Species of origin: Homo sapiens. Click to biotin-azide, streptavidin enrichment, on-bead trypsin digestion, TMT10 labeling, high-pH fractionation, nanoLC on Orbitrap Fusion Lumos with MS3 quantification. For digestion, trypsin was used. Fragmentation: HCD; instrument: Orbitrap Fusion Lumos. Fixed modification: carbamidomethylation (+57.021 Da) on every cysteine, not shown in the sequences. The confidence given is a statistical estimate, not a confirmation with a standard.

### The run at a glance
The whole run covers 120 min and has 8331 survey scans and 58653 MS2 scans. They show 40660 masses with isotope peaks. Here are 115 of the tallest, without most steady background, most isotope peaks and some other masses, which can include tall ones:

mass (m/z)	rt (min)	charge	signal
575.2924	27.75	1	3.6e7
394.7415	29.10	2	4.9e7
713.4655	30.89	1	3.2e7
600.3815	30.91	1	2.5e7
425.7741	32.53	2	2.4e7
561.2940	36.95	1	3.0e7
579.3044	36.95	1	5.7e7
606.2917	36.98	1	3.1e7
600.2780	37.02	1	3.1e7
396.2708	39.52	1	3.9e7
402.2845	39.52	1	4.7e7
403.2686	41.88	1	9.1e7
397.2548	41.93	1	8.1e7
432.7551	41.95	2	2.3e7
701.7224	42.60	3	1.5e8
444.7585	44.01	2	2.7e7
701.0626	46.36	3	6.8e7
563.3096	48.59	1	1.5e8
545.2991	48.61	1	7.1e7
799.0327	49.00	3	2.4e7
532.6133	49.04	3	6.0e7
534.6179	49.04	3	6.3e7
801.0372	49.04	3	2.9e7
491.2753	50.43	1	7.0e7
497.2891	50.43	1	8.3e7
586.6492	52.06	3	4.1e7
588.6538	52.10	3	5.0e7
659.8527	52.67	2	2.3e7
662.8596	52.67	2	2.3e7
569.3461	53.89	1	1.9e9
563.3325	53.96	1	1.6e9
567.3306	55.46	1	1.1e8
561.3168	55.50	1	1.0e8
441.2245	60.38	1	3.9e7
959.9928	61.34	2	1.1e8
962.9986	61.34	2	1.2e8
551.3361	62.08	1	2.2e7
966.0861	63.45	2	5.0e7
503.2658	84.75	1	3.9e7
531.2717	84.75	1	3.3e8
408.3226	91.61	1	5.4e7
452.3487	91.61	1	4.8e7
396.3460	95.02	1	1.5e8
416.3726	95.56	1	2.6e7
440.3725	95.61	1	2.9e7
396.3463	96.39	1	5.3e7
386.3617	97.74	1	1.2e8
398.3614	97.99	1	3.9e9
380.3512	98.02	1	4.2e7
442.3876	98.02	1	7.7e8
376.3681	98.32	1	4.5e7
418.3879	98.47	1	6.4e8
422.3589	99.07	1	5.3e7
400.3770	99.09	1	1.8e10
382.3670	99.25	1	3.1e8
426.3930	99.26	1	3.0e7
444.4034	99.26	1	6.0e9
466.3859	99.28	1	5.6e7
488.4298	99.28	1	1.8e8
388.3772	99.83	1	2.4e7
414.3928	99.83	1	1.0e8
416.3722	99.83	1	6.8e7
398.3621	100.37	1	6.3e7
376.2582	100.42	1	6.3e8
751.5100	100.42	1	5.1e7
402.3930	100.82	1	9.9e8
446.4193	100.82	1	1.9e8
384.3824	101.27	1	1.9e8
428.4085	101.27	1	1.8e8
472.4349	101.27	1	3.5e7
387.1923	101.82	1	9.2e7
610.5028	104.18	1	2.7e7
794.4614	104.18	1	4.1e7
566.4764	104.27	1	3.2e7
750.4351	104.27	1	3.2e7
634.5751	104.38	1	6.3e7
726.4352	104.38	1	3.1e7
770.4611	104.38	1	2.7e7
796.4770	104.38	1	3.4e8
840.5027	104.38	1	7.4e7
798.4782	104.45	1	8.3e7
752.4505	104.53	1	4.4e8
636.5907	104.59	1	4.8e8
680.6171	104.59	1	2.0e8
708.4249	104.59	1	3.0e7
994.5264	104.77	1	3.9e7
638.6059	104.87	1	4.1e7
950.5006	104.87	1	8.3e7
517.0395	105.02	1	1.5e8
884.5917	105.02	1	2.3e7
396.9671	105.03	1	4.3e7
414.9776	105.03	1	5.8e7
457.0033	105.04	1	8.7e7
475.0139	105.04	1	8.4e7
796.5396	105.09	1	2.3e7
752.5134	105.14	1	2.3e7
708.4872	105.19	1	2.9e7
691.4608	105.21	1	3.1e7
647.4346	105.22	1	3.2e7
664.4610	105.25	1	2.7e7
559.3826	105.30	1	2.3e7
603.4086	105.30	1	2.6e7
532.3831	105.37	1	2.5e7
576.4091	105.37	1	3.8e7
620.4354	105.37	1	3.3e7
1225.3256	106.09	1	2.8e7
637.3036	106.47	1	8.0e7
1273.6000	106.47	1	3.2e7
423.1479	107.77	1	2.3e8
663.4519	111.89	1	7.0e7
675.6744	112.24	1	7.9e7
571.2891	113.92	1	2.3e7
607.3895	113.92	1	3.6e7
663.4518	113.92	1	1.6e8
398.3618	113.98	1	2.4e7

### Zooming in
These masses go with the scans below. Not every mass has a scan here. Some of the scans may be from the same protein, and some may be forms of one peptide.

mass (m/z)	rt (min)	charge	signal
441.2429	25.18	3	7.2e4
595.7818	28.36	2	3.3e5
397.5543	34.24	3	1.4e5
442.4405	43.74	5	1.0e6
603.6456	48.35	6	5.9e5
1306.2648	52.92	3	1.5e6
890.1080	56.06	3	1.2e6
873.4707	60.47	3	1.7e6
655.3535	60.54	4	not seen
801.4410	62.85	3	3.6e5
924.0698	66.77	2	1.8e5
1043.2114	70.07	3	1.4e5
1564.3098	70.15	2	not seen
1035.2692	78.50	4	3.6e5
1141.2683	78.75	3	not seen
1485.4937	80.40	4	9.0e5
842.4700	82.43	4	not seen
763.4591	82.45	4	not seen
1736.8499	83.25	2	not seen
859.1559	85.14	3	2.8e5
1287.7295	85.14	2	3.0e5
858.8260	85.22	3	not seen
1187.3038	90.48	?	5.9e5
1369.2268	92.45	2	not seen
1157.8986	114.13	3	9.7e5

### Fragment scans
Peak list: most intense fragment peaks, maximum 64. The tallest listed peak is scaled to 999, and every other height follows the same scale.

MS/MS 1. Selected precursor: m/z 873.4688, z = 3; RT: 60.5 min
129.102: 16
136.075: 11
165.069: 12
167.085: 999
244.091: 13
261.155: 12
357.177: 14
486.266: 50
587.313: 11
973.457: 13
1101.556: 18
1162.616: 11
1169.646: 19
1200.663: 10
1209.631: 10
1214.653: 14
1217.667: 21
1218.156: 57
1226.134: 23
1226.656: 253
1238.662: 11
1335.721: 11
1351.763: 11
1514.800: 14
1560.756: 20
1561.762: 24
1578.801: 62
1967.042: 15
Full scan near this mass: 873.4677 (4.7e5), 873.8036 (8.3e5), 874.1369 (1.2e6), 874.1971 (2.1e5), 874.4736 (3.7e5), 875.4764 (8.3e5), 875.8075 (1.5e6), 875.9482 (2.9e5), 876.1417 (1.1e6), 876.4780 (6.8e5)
Potential peptides:
  MATLKDQLIYNLLKEEQTPQNK	90%
Protein: L-lactate dehydrogenase A chain (LDHA, P00338)
Peak annotations:
mz,ion
486.266,y4
1101.556,y9
129.102,y1-H2O
973.457,y8
261.155,y2
587.313,y5
136.075,imm. Y

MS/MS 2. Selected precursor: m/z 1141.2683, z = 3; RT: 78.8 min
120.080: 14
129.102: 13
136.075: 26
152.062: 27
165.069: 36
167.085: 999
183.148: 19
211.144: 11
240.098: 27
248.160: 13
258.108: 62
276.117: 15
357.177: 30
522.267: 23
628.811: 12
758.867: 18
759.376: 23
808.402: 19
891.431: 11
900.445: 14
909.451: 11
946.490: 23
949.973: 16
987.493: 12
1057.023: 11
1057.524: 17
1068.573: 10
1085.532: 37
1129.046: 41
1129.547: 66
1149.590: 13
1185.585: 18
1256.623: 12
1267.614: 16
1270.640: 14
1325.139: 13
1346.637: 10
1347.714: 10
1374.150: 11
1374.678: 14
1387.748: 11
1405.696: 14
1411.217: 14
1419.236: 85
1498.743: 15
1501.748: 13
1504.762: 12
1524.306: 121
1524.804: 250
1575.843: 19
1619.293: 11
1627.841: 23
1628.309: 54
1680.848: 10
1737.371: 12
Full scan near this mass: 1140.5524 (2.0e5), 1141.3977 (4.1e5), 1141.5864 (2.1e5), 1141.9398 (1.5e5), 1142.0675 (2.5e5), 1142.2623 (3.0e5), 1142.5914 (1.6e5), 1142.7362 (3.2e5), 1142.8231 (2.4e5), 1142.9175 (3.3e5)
Potential peptides:
  SSTVPIPTVNQYLYFLFAPTLIYRDSYPR	90%
Protein: Sterol O-acyltransferase 1 (SOAT1, P35610)
Peak annotations:
mz,ion
1524.804,y25^2 iso1
1524.306,y25^2
1419.236,y23^2
258.108,b3-H2O
357.177,b4-H2O
136.075,imm. Y
522.267,y4
1575.843,b27^2
276.117,b3
1270.640,y20^2
120.080,imm. F
1149.590,y18^2

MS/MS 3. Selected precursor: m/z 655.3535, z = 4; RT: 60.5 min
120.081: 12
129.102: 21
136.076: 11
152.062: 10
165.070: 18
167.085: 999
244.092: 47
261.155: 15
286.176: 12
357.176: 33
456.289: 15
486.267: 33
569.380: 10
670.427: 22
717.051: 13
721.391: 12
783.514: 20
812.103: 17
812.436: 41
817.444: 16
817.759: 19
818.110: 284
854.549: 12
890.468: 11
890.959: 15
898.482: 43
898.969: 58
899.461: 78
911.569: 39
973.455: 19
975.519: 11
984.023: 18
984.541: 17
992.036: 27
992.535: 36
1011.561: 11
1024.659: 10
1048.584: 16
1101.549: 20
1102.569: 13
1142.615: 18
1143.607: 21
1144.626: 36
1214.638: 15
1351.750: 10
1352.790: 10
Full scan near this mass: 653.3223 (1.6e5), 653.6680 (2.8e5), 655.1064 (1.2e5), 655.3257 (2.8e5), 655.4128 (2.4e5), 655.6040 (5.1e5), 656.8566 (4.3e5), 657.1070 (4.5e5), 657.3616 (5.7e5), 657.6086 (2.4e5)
Same neutral mass as scan 1, at another charge and at about the same time. Recurring here: scan 1's y2, y4, y8 and y9.
Potential peptides:
  MATLKDQLIYNLLKEEQTPQNK	90%
Protein: L-lactate dehydrogenase A chain (LDHA, P00338)
Peak annotations:
mz,ion
486.267,y4
129.102,y1-H2O
1101.549,y9
973.455,y8
261.155,y2
1214.638,y10
721.391,y12^2
136.076,imm. Y

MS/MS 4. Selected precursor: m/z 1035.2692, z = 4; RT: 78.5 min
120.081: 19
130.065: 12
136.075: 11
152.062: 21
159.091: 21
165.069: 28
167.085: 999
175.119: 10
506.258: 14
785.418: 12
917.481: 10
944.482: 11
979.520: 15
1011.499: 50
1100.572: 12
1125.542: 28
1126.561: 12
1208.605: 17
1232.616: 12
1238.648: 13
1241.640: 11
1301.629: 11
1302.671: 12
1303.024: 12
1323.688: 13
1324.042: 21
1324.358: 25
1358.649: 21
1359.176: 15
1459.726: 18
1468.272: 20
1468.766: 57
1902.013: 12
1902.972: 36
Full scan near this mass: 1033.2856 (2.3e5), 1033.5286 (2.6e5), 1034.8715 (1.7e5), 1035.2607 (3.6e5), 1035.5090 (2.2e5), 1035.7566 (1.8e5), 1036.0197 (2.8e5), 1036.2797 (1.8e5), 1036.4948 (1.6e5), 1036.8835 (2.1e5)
Potential peptides:
  GMQYSHSIITNLLYHVVGWTDWNLALNPEGGPNWVR	90%
Protein: Lysosomal acid glucosylceramidase (GBA1, P04062)
Peak annotations:
mz,ion
1011.499,y9
1902.972,y33-NH3^2
1125.542,y10
1358.649,b23^2
159.091,imm. W
1208.605,b21^2
506.258,y9^2
1238.648,y11
785.418,y7
1100.572,b19^2
136.075,imm. Y
1301.629,b22^2
175.119,y1

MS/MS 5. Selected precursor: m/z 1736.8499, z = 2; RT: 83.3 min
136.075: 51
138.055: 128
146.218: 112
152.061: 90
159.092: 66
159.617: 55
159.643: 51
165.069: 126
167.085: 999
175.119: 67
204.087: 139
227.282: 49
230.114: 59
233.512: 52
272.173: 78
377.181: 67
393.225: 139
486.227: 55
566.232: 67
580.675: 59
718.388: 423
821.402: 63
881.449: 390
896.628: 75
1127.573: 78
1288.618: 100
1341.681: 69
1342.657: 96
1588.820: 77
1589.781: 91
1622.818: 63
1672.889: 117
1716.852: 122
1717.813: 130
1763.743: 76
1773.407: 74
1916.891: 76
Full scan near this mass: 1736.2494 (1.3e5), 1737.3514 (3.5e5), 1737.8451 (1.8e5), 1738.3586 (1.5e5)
Potential peptides:
  TQFWLYFAGNLASGGAAGATSLCFVYPLDFAR at M+1	85%
  anything else	15%
Protein: ADP/ATP translocase 2 (SLC25A5, P05141)
Peak annotations:
mz,ion
718.388,y6
881.449,y7
393.225,y3
1716.852,y15
175.119,y1
377.181,b3
159.092,imm. W
821.402,b6-H2O
230.114,b2
136.075,imm. Y

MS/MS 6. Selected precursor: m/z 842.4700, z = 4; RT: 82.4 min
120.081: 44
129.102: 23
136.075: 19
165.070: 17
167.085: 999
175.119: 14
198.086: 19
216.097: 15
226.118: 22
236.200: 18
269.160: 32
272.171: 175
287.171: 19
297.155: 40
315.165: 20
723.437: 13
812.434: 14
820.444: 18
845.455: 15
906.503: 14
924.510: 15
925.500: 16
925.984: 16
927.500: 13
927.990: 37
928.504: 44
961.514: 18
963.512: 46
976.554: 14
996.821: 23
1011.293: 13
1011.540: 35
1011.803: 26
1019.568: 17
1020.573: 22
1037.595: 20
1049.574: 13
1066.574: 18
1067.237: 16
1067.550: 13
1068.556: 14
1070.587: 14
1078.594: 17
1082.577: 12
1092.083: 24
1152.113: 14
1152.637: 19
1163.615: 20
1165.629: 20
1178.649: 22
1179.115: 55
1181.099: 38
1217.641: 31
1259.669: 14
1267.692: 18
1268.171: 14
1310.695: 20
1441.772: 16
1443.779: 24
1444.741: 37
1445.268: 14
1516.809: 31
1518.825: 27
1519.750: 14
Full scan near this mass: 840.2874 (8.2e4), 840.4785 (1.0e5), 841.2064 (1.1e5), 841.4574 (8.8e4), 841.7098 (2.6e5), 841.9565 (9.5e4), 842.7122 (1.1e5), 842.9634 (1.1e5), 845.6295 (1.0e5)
Potential peptides:
  VNKYVNLVMYFLFRLAPQAYLTHFFLR at M+3	50%
  anything else	50%
Protein: TLC domain-containing protein 1 (TLCD1, Q96CP7), if the peptide is right
Peak annotations:
mz,ion
120.081,imm. F
1217.641,y19^2
136.075,imm. Y
820.444,y6
1078.594,y8-H2O
175.119,y1
1070.587,y17^2
1152.113,y18^2

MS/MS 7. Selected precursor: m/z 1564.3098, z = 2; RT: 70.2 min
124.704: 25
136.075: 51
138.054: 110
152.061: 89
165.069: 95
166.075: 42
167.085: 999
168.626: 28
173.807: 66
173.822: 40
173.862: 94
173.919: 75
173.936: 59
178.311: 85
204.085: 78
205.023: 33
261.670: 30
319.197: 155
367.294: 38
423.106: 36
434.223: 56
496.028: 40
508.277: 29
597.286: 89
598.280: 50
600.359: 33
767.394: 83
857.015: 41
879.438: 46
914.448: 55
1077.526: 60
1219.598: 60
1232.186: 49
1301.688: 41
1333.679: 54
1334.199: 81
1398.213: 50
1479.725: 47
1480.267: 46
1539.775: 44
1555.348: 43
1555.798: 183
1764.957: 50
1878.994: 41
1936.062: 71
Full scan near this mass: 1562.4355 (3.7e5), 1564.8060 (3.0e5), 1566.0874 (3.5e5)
Potential peptides:
  GLYQGFNVSVQGIIIYRAAYFGIYDTAK	90%
Protein: ADP/ATP translocase 2 (SLC25A5, P05141)
Peak annotations:
mz,ion
1555.798,prec-NH3^2
319.197,y3
597.286,y5
767.394,y7
1219.598,y11
1077.526,y9
434.223,y4
914.448,y8
136.075,imm. Y
1764.957,y15
879.438,b8

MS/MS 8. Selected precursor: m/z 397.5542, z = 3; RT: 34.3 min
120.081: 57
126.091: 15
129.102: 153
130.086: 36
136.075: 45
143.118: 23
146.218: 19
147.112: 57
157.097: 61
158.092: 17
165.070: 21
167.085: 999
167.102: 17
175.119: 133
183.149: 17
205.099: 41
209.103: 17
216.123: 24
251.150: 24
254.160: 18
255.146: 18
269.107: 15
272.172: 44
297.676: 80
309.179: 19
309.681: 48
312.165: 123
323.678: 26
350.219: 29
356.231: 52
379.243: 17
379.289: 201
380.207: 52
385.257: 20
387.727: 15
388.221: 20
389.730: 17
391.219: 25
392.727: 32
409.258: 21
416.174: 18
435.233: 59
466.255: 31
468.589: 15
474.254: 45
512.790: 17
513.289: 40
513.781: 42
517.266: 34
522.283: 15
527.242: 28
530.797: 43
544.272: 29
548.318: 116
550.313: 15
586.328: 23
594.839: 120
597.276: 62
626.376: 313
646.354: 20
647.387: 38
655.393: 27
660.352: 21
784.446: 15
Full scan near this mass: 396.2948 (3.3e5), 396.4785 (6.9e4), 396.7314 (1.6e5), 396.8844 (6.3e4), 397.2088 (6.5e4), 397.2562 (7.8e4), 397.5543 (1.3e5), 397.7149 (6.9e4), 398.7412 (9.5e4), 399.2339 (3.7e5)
Potential peptides:
  KFMHVLYPR	99%
Protein: Protein YIPF6 (YIPF6, Q96EC8)
Peak annotations:
mz,ion
175.119,y1
548.318,y4
435.233,y3
120.081,imm. F
136.075,imm. Y
272.172,y2
647.387,y5
392.727,y6^2
544.272,b4
527.242,b4-NH3
255.146,y2-NH3
254.160,y2-H2O
158.092,y1-NH3
784.446,y6

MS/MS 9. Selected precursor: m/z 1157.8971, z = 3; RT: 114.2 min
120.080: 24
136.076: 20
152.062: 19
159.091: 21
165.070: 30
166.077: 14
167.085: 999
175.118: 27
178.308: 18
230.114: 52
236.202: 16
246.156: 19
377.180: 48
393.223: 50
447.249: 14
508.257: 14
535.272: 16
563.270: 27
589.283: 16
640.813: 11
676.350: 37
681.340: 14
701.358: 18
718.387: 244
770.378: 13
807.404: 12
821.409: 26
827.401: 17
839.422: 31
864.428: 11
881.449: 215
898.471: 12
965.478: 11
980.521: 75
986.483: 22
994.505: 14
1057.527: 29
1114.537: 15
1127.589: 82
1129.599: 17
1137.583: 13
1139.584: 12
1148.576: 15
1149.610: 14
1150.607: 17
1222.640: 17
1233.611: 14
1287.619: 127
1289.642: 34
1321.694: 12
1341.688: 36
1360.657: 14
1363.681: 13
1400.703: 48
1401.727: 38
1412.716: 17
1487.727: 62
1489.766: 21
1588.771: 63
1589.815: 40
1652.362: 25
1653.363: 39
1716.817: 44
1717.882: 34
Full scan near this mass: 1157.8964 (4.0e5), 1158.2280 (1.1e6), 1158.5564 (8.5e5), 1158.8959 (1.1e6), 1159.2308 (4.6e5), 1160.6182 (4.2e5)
Potential peptides:
  TQFWLYFAGNLASGGAAGATSLCFVYPLDFAR	99%
Protein: ADP/ATP translocase 2 (SLC25A5, P05141)
Peak annotations:
mz,ion
718.387,y6
881.449,y7
1287.619,y10
1127.589,y9
980.521,y8
1588.771,y13
1487.727,y12
230.114,b2
393.223,y3
377.180,b3
1400.703,y11
1716.817,y15
676.350,b5
1341.688,b11
839.422,b6
1057.527,b8
563.270,b4
175.118,y1
821.409,b6-H2O
120.080,imm. F
986.483,b7
159.091,imm. W
136.076,imm. Y
246.156,y2
701.358,y6-NH3
1412.716,b12
1114.537,b9
508.257,y4
864.428,y7-NH3

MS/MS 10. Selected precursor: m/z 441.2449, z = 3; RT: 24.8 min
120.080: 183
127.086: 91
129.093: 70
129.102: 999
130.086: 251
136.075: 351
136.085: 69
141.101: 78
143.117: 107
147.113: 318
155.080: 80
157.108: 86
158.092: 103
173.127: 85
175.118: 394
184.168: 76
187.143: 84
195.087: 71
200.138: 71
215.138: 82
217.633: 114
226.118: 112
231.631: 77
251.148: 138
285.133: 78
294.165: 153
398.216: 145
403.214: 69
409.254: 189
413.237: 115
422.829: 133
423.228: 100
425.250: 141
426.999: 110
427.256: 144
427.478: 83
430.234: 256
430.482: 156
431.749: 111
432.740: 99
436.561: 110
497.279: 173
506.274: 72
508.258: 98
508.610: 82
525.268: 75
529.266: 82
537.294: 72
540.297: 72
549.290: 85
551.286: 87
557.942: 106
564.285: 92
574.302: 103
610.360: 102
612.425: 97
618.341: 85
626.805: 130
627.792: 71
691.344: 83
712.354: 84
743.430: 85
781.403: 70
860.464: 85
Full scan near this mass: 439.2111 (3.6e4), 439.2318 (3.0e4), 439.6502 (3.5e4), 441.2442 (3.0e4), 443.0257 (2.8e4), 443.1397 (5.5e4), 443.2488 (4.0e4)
Potential peptides:
  RHPASYLVHGGK	90%
Protein: Histone lysine demethylase PHF8 (PHF8, Q9UPP1)
Peak annotations:
mz,ion
129.102,y1-H2O
136.075,imm. Y
147.113,y1
130.086,y1-NH3
497.279,y5
294.165,b2
398.216,y4
574.302,y11-H2O^2
610.360,y6
551.286,b10-NH3^2
549.290,b5
860.464,y8
712.354,b6
231.631,b4^2
506.274,y10-NH3^2

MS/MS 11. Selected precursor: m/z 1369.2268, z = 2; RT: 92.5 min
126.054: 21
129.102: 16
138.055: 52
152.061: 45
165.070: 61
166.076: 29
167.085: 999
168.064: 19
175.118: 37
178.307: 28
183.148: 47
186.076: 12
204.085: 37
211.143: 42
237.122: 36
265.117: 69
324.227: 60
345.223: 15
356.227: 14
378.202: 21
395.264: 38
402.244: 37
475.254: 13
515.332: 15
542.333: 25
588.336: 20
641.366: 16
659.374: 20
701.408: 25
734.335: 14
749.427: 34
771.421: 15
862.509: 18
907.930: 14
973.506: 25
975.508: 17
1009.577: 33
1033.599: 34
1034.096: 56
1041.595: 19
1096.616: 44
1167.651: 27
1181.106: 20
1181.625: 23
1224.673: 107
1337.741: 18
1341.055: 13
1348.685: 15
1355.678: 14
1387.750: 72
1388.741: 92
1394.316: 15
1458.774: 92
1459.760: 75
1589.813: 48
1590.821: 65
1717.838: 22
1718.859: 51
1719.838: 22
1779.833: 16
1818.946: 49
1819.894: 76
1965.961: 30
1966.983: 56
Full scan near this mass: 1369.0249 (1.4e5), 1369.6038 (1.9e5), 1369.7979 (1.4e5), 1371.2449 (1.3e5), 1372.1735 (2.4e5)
Potential peptides:
  TYIPILAFTQMAYGASFLSFLGGIR	90%
  TYIPIALFTQMAYGASFLSFLGGIR	5%
These differ by one swap of neighbours.
Protein: Transmembrane protein 69 (TMEM69, Q5SWH9)
Peak annotations (best match):
mz,ion
1224.673,y12
1458.774,y14
1388.741,y13 iso1
1387.750,y13
265.117,b2
1590.821,y15 iso1
324.227,int IPI
1589.813,y15
1096.616,y10
395.264,int PILA
175.118,y1
402.244,y4
237.122,a2
749.427,y7
1009.577,y9
1965.961,y18
1167.651,y11
542.333,int PILAF
378.202,b3
588.336,b5
862.509,y8
515.332,y5
345.223,y3
475.254,b4

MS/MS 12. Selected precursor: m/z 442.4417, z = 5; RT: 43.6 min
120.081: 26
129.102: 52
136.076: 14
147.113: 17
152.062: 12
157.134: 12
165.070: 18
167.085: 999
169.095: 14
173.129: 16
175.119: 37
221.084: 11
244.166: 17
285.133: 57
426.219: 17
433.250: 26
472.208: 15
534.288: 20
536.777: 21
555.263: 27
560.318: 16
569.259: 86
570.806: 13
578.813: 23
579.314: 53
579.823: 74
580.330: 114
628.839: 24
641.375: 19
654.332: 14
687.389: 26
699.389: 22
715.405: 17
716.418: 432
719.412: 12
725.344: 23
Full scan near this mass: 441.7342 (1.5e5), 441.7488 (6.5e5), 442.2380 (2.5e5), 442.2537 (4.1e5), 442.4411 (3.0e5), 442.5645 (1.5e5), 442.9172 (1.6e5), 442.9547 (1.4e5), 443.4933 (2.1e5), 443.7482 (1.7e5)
Potential peptides:
  ANKHHFLHSLALLGVPHCR at M+1	90%
Protein: Transmembrane protein 256 (TMEM256, Q8N2U0)
Peak annotations:
mz,ion
569.259,y4
285.133,y4^2
175.119,y1
120.081,imm. F
628.839,b11^2
725.344,y6
536.777,b9^2
472.208,y3

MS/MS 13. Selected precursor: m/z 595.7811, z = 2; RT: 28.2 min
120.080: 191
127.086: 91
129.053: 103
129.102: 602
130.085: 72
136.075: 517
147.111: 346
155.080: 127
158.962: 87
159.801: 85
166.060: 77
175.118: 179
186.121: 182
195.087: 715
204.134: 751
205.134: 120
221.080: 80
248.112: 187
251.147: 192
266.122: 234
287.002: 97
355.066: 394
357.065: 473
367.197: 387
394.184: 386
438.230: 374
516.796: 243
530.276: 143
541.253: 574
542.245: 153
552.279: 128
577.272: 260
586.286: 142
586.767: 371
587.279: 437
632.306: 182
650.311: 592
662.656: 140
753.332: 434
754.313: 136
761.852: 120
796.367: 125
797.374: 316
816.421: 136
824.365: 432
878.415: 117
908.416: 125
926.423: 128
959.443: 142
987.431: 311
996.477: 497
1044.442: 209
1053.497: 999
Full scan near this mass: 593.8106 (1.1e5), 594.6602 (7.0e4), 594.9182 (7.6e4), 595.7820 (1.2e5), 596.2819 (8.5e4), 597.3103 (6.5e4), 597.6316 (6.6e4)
Potential peptides:
  HGAQFPDAYGK	99%
Protein: Transmembrane protein 256 (TMEM256, Q8N2U0)
Peak annotations:
mz,ion
1053.497,y10
204.134,y2
195.087,b2
129.102,y1-H2O
650.311,y6
541.253,b5
136.075,imm. Y
996.477,y9
587.279,prec-NH3^2
753.332,b7
824.365,b8
367.197,y3
394.184,b4
438.230,y4
586.767,prec-H2O^2
147.111,y1
797.374,y7
987.431,b9
266.122,b3
1044.442,b10
120.080,imm. F
248.112,b3-H2O
186.121,y2-H2O
632.306,y6-H2O
908.416,y8-NH3
796.367,a8
130.085,y1-NH3

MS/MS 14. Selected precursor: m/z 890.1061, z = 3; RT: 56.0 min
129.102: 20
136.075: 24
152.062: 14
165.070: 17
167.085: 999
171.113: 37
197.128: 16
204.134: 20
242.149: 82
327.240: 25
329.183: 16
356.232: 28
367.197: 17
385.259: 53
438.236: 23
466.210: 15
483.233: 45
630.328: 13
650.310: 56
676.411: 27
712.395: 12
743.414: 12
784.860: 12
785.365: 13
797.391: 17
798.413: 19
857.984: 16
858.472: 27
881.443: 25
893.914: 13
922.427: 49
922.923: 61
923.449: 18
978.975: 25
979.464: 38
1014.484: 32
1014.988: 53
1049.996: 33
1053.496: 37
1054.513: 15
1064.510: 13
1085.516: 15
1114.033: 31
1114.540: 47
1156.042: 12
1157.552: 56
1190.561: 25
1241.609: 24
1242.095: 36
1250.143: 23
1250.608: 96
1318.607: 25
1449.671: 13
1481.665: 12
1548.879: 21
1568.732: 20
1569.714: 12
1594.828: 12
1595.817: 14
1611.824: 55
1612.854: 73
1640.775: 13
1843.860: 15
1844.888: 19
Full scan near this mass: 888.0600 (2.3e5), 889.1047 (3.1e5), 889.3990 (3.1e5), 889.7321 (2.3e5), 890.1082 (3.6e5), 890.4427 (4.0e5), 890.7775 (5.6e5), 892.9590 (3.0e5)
Relative to scan 13, this peptide measures about 1477.75 Da heavier. Recurring here: that scan's y2, y3, y4, y6, y7 and y10.
Potential peptides:
  LGALSGAAALGFASYGAHGAQFPDAYGK	99%
Protein: Transmembrane protein 256 (TMEM256, Q8N2U0)
Peak annotations:
mz,ion
242.149,b3
922.923,y18^2 iso1
1157.552,y24^2
650.310,y6
1014.988,y20^2 iso1
922.427,y18^2
1114.540,y23^2 iso1
979.464,y9-NH3
171.113,b2
1053.496,y10
1049.996,y21^2
1014.484,y20^2
1114.033,y23^2
1318.607,y13
978.975,y19^2
1190.561,y11
136.075,imm. Y
438.236,y4
204.134,y2
129.102,y1-H2O
1568.732,y15
367.197,y3
797.391,y7
329.183,int GALS
1843.860,y18
1085.516,y22^2
785.365,y15^2 iso1
893.914,y17^2
1481.665,y14
712.395,b9
784.860,y15^2

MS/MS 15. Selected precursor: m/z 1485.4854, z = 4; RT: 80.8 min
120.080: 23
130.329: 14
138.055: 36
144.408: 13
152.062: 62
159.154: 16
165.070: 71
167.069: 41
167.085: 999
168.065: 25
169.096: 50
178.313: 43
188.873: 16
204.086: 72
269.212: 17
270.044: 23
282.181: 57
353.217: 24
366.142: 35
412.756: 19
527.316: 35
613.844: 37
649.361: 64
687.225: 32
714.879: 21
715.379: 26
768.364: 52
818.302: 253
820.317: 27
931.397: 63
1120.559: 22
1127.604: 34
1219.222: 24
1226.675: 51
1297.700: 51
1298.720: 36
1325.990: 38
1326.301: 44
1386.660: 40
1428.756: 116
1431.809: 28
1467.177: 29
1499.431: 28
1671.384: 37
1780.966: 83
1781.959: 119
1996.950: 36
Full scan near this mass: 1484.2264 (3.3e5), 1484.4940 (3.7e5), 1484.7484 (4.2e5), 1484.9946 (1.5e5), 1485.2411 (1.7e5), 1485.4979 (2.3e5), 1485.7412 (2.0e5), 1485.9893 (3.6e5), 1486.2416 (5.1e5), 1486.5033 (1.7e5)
Potential peptides: unassigned

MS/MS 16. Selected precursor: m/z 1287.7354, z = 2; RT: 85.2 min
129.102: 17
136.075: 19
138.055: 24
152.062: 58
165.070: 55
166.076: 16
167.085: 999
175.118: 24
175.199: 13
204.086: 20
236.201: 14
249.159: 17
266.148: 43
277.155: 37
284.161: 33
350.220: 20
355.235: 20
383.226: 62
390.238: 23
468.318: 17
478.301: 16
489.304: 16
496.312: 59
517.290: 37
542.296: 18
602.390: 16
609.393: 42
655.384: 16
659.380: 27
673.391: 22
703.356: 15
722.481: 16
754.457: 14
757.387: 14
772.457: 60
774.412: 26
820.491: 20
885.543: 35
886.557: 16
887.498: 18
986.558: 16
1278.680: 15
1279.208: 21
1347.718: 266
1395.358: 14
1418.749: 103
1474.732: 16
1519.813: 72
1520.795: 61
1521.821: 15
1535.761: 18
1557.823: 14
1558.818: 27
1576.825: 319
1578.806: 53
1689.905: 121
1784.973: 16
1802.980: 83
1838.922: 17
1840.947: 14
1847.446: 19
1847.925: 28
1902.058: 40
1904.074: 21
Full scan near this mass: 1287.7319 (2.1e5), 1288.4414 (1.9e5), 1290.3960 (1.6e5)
Potential peptides:
  YLLPSVVLLGTAPTYVLAWGVWR	90%
Protein: 1-acyl-sn-glycerol-3-phosphate acyltransferase epsilon (AGPAT5, Q9NUQ2)
Peak annotations:
mz,ion
1576.825,y14
1347.718,y11
1689.905,y15
1418.749,y12
1802.980,y16
1519.813,y13
383.226,int PSVV
772.457,b7
496.312,int PSVVL
266.148,int PSV-H2O
609.393,int PSVVLL
1902.058,y17
277.155,b2
517.290,y4
885.543,b8
284.161,int PSV
1558.818,y14-H2O
774.412,y6
175.118,y1
390.238,b3
673.391,b6
1279.208,prec-NH3^2
136.075,imm. Y
887.498,y7
249.159,a2
1784.973,y16-H2O
655.384,b6-H2O
986.558,y8
703.356,y5
754.457,b7-H2O
757.387,y6-NH3

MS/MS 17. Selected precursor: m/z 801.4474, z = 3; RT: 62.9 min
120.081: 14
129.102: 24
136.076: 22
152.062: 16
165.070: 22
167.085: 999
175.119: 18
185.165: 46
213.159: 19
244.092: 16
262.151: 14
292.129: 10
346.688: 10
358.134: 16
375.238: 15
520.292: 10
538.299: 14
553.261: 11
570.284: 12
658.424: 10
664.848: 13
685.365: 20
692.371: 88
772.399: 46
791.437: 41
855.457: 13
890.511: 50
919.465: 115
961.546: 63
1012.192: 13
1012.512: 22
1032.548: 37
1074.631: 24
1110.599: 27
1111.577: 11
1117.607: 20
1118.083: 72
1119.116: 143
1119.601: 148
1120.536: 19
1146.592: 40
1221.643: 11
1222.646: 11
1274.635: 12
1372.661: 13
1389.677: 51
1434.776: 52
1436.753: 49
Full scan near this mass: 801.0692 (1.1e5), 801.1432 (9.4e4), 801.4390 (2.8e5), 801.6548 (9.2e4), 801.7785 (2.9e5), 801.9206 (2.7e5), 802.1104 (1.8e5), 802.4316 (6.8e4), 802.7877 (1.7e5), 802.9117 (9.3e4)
Potential peptides:
  ELKDAGAGLLAAAM[+15.9949]IAVVPGYISR	90%
Protein: Dolichyl-diphosphooligosaccharide--protein glycosyltransferase subunit STT3A (STT3A, P46977)
Peak annotations:
mz,ion
692.371,y6
961.546,y9
1434.776,y14
890.511,y8
791.437,y7
1074.631,y10
136.076,imm. Y
175.119,y1
375.238,y3
262.151,y2
538.299,y4
855.457,b9
664.848,b14^2
346.688,y6^2
520.292,b11^2

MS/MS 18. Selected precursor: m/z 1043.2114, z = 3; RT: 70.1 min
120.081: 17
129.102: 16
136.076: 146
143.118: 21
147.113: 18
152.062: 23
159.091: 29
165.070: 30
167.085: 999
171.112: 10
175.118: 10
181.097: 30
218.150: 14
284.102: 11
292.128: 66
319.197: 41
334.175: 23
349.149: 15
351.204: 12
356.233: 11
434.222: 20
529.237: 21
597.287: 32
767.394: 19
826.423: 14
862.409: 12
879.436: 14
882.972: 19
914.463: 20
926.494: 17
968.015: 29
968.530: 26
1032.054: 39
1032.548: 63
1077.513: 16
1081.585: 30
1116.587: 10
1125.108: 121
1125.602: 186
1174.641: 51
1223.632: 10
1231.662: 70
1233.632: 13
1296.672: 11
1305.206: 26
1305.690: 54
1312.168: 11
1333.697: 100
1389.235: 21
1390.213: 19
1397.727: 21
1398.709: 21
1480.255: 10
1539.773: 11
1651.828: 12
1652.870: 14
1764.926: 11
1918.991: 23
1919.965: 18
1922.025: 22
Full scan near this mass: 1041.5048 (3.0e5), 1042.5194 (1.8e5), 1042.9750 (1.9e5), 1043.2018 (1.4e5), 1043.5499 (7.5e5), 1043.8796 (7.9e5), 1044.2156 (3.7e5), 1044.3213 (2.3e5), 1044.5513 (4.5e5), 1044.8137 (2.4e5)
Same neutral mass as scan 7, in a different charge state and at about the same time. Recurring here: scan 7's b8, y3, y4, y5, y7, y8, y9 and y15.
Potential peptides:
  GLYQGFNVSVQGIIIYRAAYFGIYDTAK	99%
Protein: ADP/ATP translocase 2 (SLC25A5, P05141)
Peak annotations:
mz,ion
1125.602,y20^2 iso1
136.076,imm. Y
1125.108,y20^2
1333.697,y24^2
1231.662,y22^2
1032.548,y18^2 iso1
1174.641,y21^2
319.197,y3
1032.054,y18^2
597.287,y5
1081.585,y19^2
968.015,y17^2
1305.206,y23^2
334.175,b3
1389.235,y25-NH3^2
143.118,a2
1397.727,y25^2
914.463,y8
434.222,y4
767.394,y7
882.972,y15^2
147.113,y1
120.081,imm. F
129.102,y1-H2O
1077.513,y9
349.149,int YQG
879.436,b8
218.150,y2
826.423,y14^2
862.409,b8-NH3
1651.828,y14
1296.672,y23-NH3^2
1764.926,y15
171.112,b2
1116.587,y20-NH3^2

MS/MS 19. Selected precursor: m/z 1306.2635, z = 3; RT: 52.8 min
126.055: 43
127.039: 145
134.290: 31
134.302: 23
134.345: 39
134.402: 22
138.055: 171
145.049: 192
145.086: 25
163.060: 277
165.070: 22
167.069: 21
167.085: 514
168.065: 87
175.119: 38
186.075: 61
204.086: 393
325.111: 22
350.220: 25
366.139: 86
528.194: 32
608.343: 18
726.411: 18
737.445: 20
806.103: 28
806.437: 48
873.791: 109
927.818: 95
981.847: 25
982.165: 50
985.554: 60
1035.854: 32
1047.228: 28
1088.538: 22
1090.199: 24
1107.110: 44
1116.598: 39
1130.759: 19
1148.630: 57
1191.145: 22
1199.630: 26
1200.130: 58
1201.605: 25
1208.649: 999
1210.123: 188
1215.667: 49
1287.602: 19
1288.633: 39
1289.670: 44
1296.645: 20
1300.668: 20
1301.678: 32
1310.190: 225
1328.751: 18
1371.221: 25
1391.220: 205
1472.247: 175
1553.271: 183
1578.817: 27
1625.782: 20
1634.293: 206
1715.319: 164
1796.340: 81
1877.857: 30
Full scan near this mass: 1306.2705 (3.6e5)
Potential peptides:
  APPRN[+1702.5813]YSVIVMFTALQLHR at M+1	90%
Protein: Dolichyl-diphosphooligosaccharide--protein glycosyltransferase subunit MAGT1 (MAGT1, Q9H0U3)
Peak annotations:
mz,ion
1208.649,Y1^2
204.086,HexNAc oxonium
1310.190,Y2^2
1391.220,Y3^2
1553.271,Y5^2
1472.247,Y4^2
138.055,HexNAc fragment oxonium
873.791,Y2^3
927.818,Y3^3
168.065,HexNAc-2H2O oxonium
366.139,HexHexNAc oxonium
186.075,HexNAc-H2O oxonium
985.554,y8
1215.667,y10
806.437,Y1^3 iso1
1107.110,Y0^2
1116.598,y9
175.119,y1
528.194,Hex2HexNAc oxonium
1035.854,Y5^3
806.103,Y1^3
737.445,y6
1328.751,y11
608.343,y10^2

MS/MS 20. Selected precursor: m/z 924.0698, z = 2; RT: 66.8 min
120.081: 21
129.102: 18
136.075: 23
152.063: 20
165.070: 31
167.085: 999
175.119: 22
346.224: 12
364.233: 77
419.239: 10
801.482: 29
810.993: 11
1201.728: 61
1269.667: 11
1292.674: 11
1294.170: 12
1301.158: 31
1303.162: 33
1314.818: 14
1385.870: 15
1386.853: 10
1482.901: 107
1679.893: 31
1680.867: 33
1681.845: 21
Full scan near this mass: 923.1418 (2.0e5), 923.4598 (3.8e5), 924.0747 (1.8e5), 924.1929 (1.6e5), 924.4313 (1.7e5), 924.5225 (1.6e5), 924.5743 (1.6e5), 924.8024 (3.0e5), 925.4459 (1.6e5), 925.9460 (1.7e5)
Potential peptides:
  LLHPALPLLLGATLTFR at M+1	90%
Protein: TLC domain-containing protein 1 (TLCD1, Q96CP7)
Peak annotations:
mz,ion
1482.901,y14
364.233,b3
1201.728,y11
801.482,y15-H2O^2
175.119,y1
120.081,imm. F
1314.818,y12
346.224,b3-H2O
419.239,int LHPA

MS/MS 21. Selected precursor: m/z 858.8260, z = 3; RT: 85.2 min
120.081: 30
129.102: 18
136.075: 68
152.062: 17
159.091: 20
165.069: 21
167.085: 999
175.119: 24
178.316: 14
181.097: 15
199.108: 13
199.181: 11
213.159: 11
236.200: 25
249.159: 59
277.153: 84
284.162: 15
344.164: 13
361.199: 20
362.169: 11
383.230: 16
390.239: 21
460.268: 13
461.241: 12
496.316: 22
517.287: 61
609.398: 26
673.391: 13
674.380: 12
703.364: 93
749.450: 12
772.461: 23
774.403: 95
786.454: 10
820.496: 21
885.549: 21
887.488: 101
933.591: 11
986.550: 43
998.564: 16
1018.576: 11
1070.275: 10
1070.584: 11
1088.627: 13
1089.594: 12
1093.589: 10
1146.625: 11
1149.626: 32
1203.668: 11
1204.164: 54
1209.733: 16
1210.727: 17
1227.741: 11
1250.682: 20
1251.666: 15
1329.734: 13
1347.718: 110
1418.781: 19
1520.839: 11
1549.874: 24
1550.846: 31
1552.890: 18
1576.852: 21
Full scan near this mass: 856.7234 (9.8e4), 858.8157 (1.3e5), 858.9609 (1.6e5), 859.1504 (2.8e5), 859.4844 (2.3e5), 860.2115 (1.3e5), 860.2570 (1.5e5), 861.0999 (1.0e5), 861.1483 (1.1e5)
The same neutral mass as scan 16, in a different charge state and at about the same time. Shared peaks include scan 16's y1, y4, y5, y6, y7, y8, y11 and y14.
Potential peptides:
  YLLPSVVLLGTAPTYVLAWGVWR	90%
Protein: 1-acyl-sn-glycerol-3-phosphate acyltransferase epsilon (AGPAT5, Q9NUQ2)
Peak annotations:
mz,ion
1347.718,y11
887.488,y7
774.403,y6
703.364,y5
277.153,b2
136.075,imm. Y
517.287,y4
249.159,a2
986.550,y8
1149.626,y9
609.398,int PSVVLL
175.119,y1
772.461,b7
496.316,int PSVVL
1576.852,y14
390.239,b3
885.549,b8
361.199,y2
1250.682,y10
159.091,imm. W
1418.781,y12
1210.727,b12-H2O iso1
1209.733,b12-H2O
383.230,int PSVV
284.162,int PSV
344.164,int PTY-H2O
673.391,b6
1329.734,y11-H2O
460.268,y3
461.241,int PTYV
362.169,int PTY
1227.741,b12

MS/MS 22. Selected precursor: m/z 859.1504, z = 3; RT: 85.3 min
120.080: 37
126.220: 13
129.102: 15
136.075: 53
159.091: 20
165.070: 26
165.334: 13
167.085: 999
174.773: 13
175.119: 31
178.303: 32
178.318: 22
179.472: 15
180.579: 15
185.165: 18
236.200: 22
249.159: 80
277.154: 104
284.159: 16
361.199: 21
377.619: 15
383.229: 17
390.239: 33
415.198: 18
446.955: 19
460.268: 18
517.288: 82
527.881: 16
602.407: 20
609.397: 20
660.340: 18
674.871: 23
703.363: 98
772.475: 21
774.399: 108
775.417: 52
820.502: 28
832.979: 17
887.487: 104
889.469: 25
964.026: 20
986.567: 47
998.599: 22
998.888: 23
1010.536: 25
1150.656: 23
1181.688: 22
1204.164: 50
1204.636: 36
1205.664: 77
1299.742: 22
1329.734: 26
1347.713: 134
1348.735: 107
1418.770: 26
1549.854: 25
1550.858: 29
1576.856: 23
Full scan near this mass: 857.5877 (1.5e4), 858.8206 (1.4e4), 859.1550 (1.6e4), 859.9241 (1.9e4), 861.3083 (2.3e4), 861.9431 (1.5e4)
Potential peptides:
  YLLPSVVLLGTAPTYVLAWGVWR at M+1	99%
Protein: 1-acyl-sn-glycerol-3-phosphate acyltransferase epsilon (AGPAT5, Q9NUQ2)
Peak annotations:
mz,ion
1347.713,y11
774.399,y6
277.154,b2
887.487,y7
703.363,y5
517.288,y4
249.159,a2
136.075,imm. Y
986.567,y8
390.239,b3
175.119,y1
1418.770,y12
1329.734,y11-H2O
1576.856,y14
772.475,b7
361.199,y2
609.397,int PSVVLL
159.091,imm. W
460.268,y3
383.229,int PSVV
284.159,int PSV

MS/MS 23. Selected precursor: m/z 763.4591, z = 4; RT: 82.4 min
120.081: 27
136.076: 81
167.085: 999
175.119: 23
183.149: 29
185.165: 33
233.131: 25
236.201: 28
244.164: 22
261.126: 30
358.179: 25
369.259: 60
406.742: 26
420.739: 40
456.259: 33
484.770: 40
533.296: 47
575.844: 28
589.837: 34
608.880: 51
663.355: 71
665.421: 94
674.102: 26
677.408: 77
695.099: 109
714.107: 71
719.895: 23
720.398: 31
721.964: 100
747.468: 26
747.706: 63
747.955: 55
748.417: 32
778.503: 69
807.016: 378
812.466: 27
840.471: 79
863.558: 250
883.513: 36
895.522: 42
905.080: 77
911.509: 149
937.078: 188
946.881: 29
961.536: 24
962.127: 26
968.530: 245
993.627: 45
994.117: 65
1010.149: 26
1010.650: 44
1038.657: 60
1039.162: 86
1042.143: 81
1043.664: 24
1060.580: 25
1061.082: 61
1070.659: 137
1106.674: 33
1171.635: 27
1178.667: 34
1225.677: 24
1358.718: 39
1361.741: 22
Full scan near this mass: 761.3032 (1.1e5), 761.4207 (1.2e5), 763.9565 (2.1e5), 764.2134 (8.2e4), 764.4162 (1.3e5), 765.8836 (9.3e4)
Potential peptides:
  VIRPPNYAGPLM[+15.9949]LGLLLAVIGGLVYLRR	99%
Protein: Dolichyl-diphosphooligosaccharide--protein glycosyltransferase subunit MAGT1 (MAGT1, Q9H0U3)
Peak annotations:
mz,ion
807.016,y15^2
863.558,y16^2
968.530,b9
937.078,y17^2
911.509,b8
1070.659,y20^2
695.099,y19^3
721.964,y13^2
665.421,y12^2
1039.162,y20-CH4SO^2 iso1
136.076,imm. Y
1042.143,y19^2
840.471,b7
905.080,y17-CH4SO^2
677.408,b6
663.355,b12^2
714.107,y20^3
778.503,y14^2
1038.657,y20-CH4SO^2
369.259,b3
608.880,y11^2
533.296,b10^2
993.627,y18^2
1010.650,y19-CH4SO^2 iso1
420.739,b7^2
484.770,b9^2
883.513,a8
589.837,b11^2
1178.667,b11
456.259,b8^2
185.165,a2
720.398,b13^2 iso1
261.126,int LM[+15.9949]
946.881,y26^3
1010.149,y19-CH4SO^2
233.131,int LM[+15.9949]-CO
358.179,int PLM[+15.9949]
175.119,y1
719.895,b13^2

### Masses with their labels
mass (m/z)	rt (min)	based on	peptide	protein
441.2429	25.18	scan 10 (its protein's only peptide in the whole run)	RHPASYLVHGGK	PHF8 (rests on one peptide)
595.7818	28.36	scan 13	HGAQFPDAYGK	TMEM256
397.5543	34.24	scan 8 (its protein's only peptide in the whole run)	KFMHVLYPR	YIPF6 (rests on one peptide)
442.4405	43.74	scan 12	ANKHHFLHSLALLGVPHCR at M+1	TMEM256
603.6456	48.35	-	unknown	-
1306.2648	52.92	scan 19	APPRN[+1702.5813]YSVIVMFTALQLHR at M+1	MAGT1
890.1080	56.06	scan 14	LGALSGAAALGFASYGAHGAQFPDAYGK	TMEM256
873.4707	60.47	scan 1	MATLKDQLIYNLLKEEQTPQNK	LDHA
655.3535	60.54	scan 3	MATLKDQLIYNLLKEEQTPQNK	LDHA
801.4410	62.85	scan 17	ELKDAGAGLLAAAM[+15.9949]IAVVPGYISR	STT3A
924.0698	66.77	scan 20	LLHPALPLLLGATLTFR at M+1	TLCD1
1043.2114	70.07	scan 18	GLYQGFNVSVQGIIIYRAAYFGIYDTAK	SLC25A5
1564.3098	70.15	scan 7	GLYQGFNVSVQGIIIYRAAYFGIYDTAK	SLC25A5
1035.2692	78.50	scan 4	GMQYSHSIITNLLYHVVGWTDWNLALNPEGGPNWVR	GBA1
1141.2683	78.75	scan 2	SSTVPIPTVNQYLYFLFAPTLIYRDSYPR	SOAT1
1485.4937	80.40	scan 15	unknown	-
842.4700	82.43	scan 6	VNKYVNLVMYFLFRLAPQAYLTHFFLR at M+3 (uncertain)	TLCD1, if the peptide is right
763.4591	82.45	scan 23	VIRPPNYAGPLM[+15.9949]LGLLLAVIGGLVYLRR	MAGT1
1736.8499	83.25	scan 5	TQFWLYFAGNLASGGAAGATSLCFVYPLDFAR at M+1	SLC25A5
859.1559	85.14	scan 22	YLLPSVVLLGTAPTYVLAWGVWR at M+1	AGPAT5
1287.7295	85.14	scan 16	YLLPSVVLLGTAPTYVLAWGVWR	AGPAT5
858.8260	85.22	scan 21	YLLPSVVLLGTAPTYVLAWGVWR	AGPAT5
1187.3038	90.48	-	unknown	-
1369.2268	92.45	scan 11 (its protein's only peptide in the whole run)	TYIPILAFTQMAYGASFLSFLGGIR	TMEM69 (rests on one peptide)
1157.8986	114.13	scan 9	TQFWLYFAGNLASGGAAGATSLCFVYPLDFAR	SLC25A5

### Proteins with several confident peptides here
- Scans 5, 7, 9 and 18: 2 peptides of ADP/ATP translocase 2 (SLC25A5, P05141). These scans cover residues 107-138 and 172-199 of its 298 residues.
- Scans 12, 13 and 14: 3 peptides of Transmembrane protein 256 (TMEM256, Q8N2U0). These scans cover residues 11-38 and 44-62 of its 113 residues.
- Scans 19 and 23: 2 peptides of Dolichyl-diphosphooligosaccharide--protein glycosyltransferase subunit MAGT1 (MAGT1, Q9H0U3). These scans cover residues 67-85 and 180-207 of its 335 residues.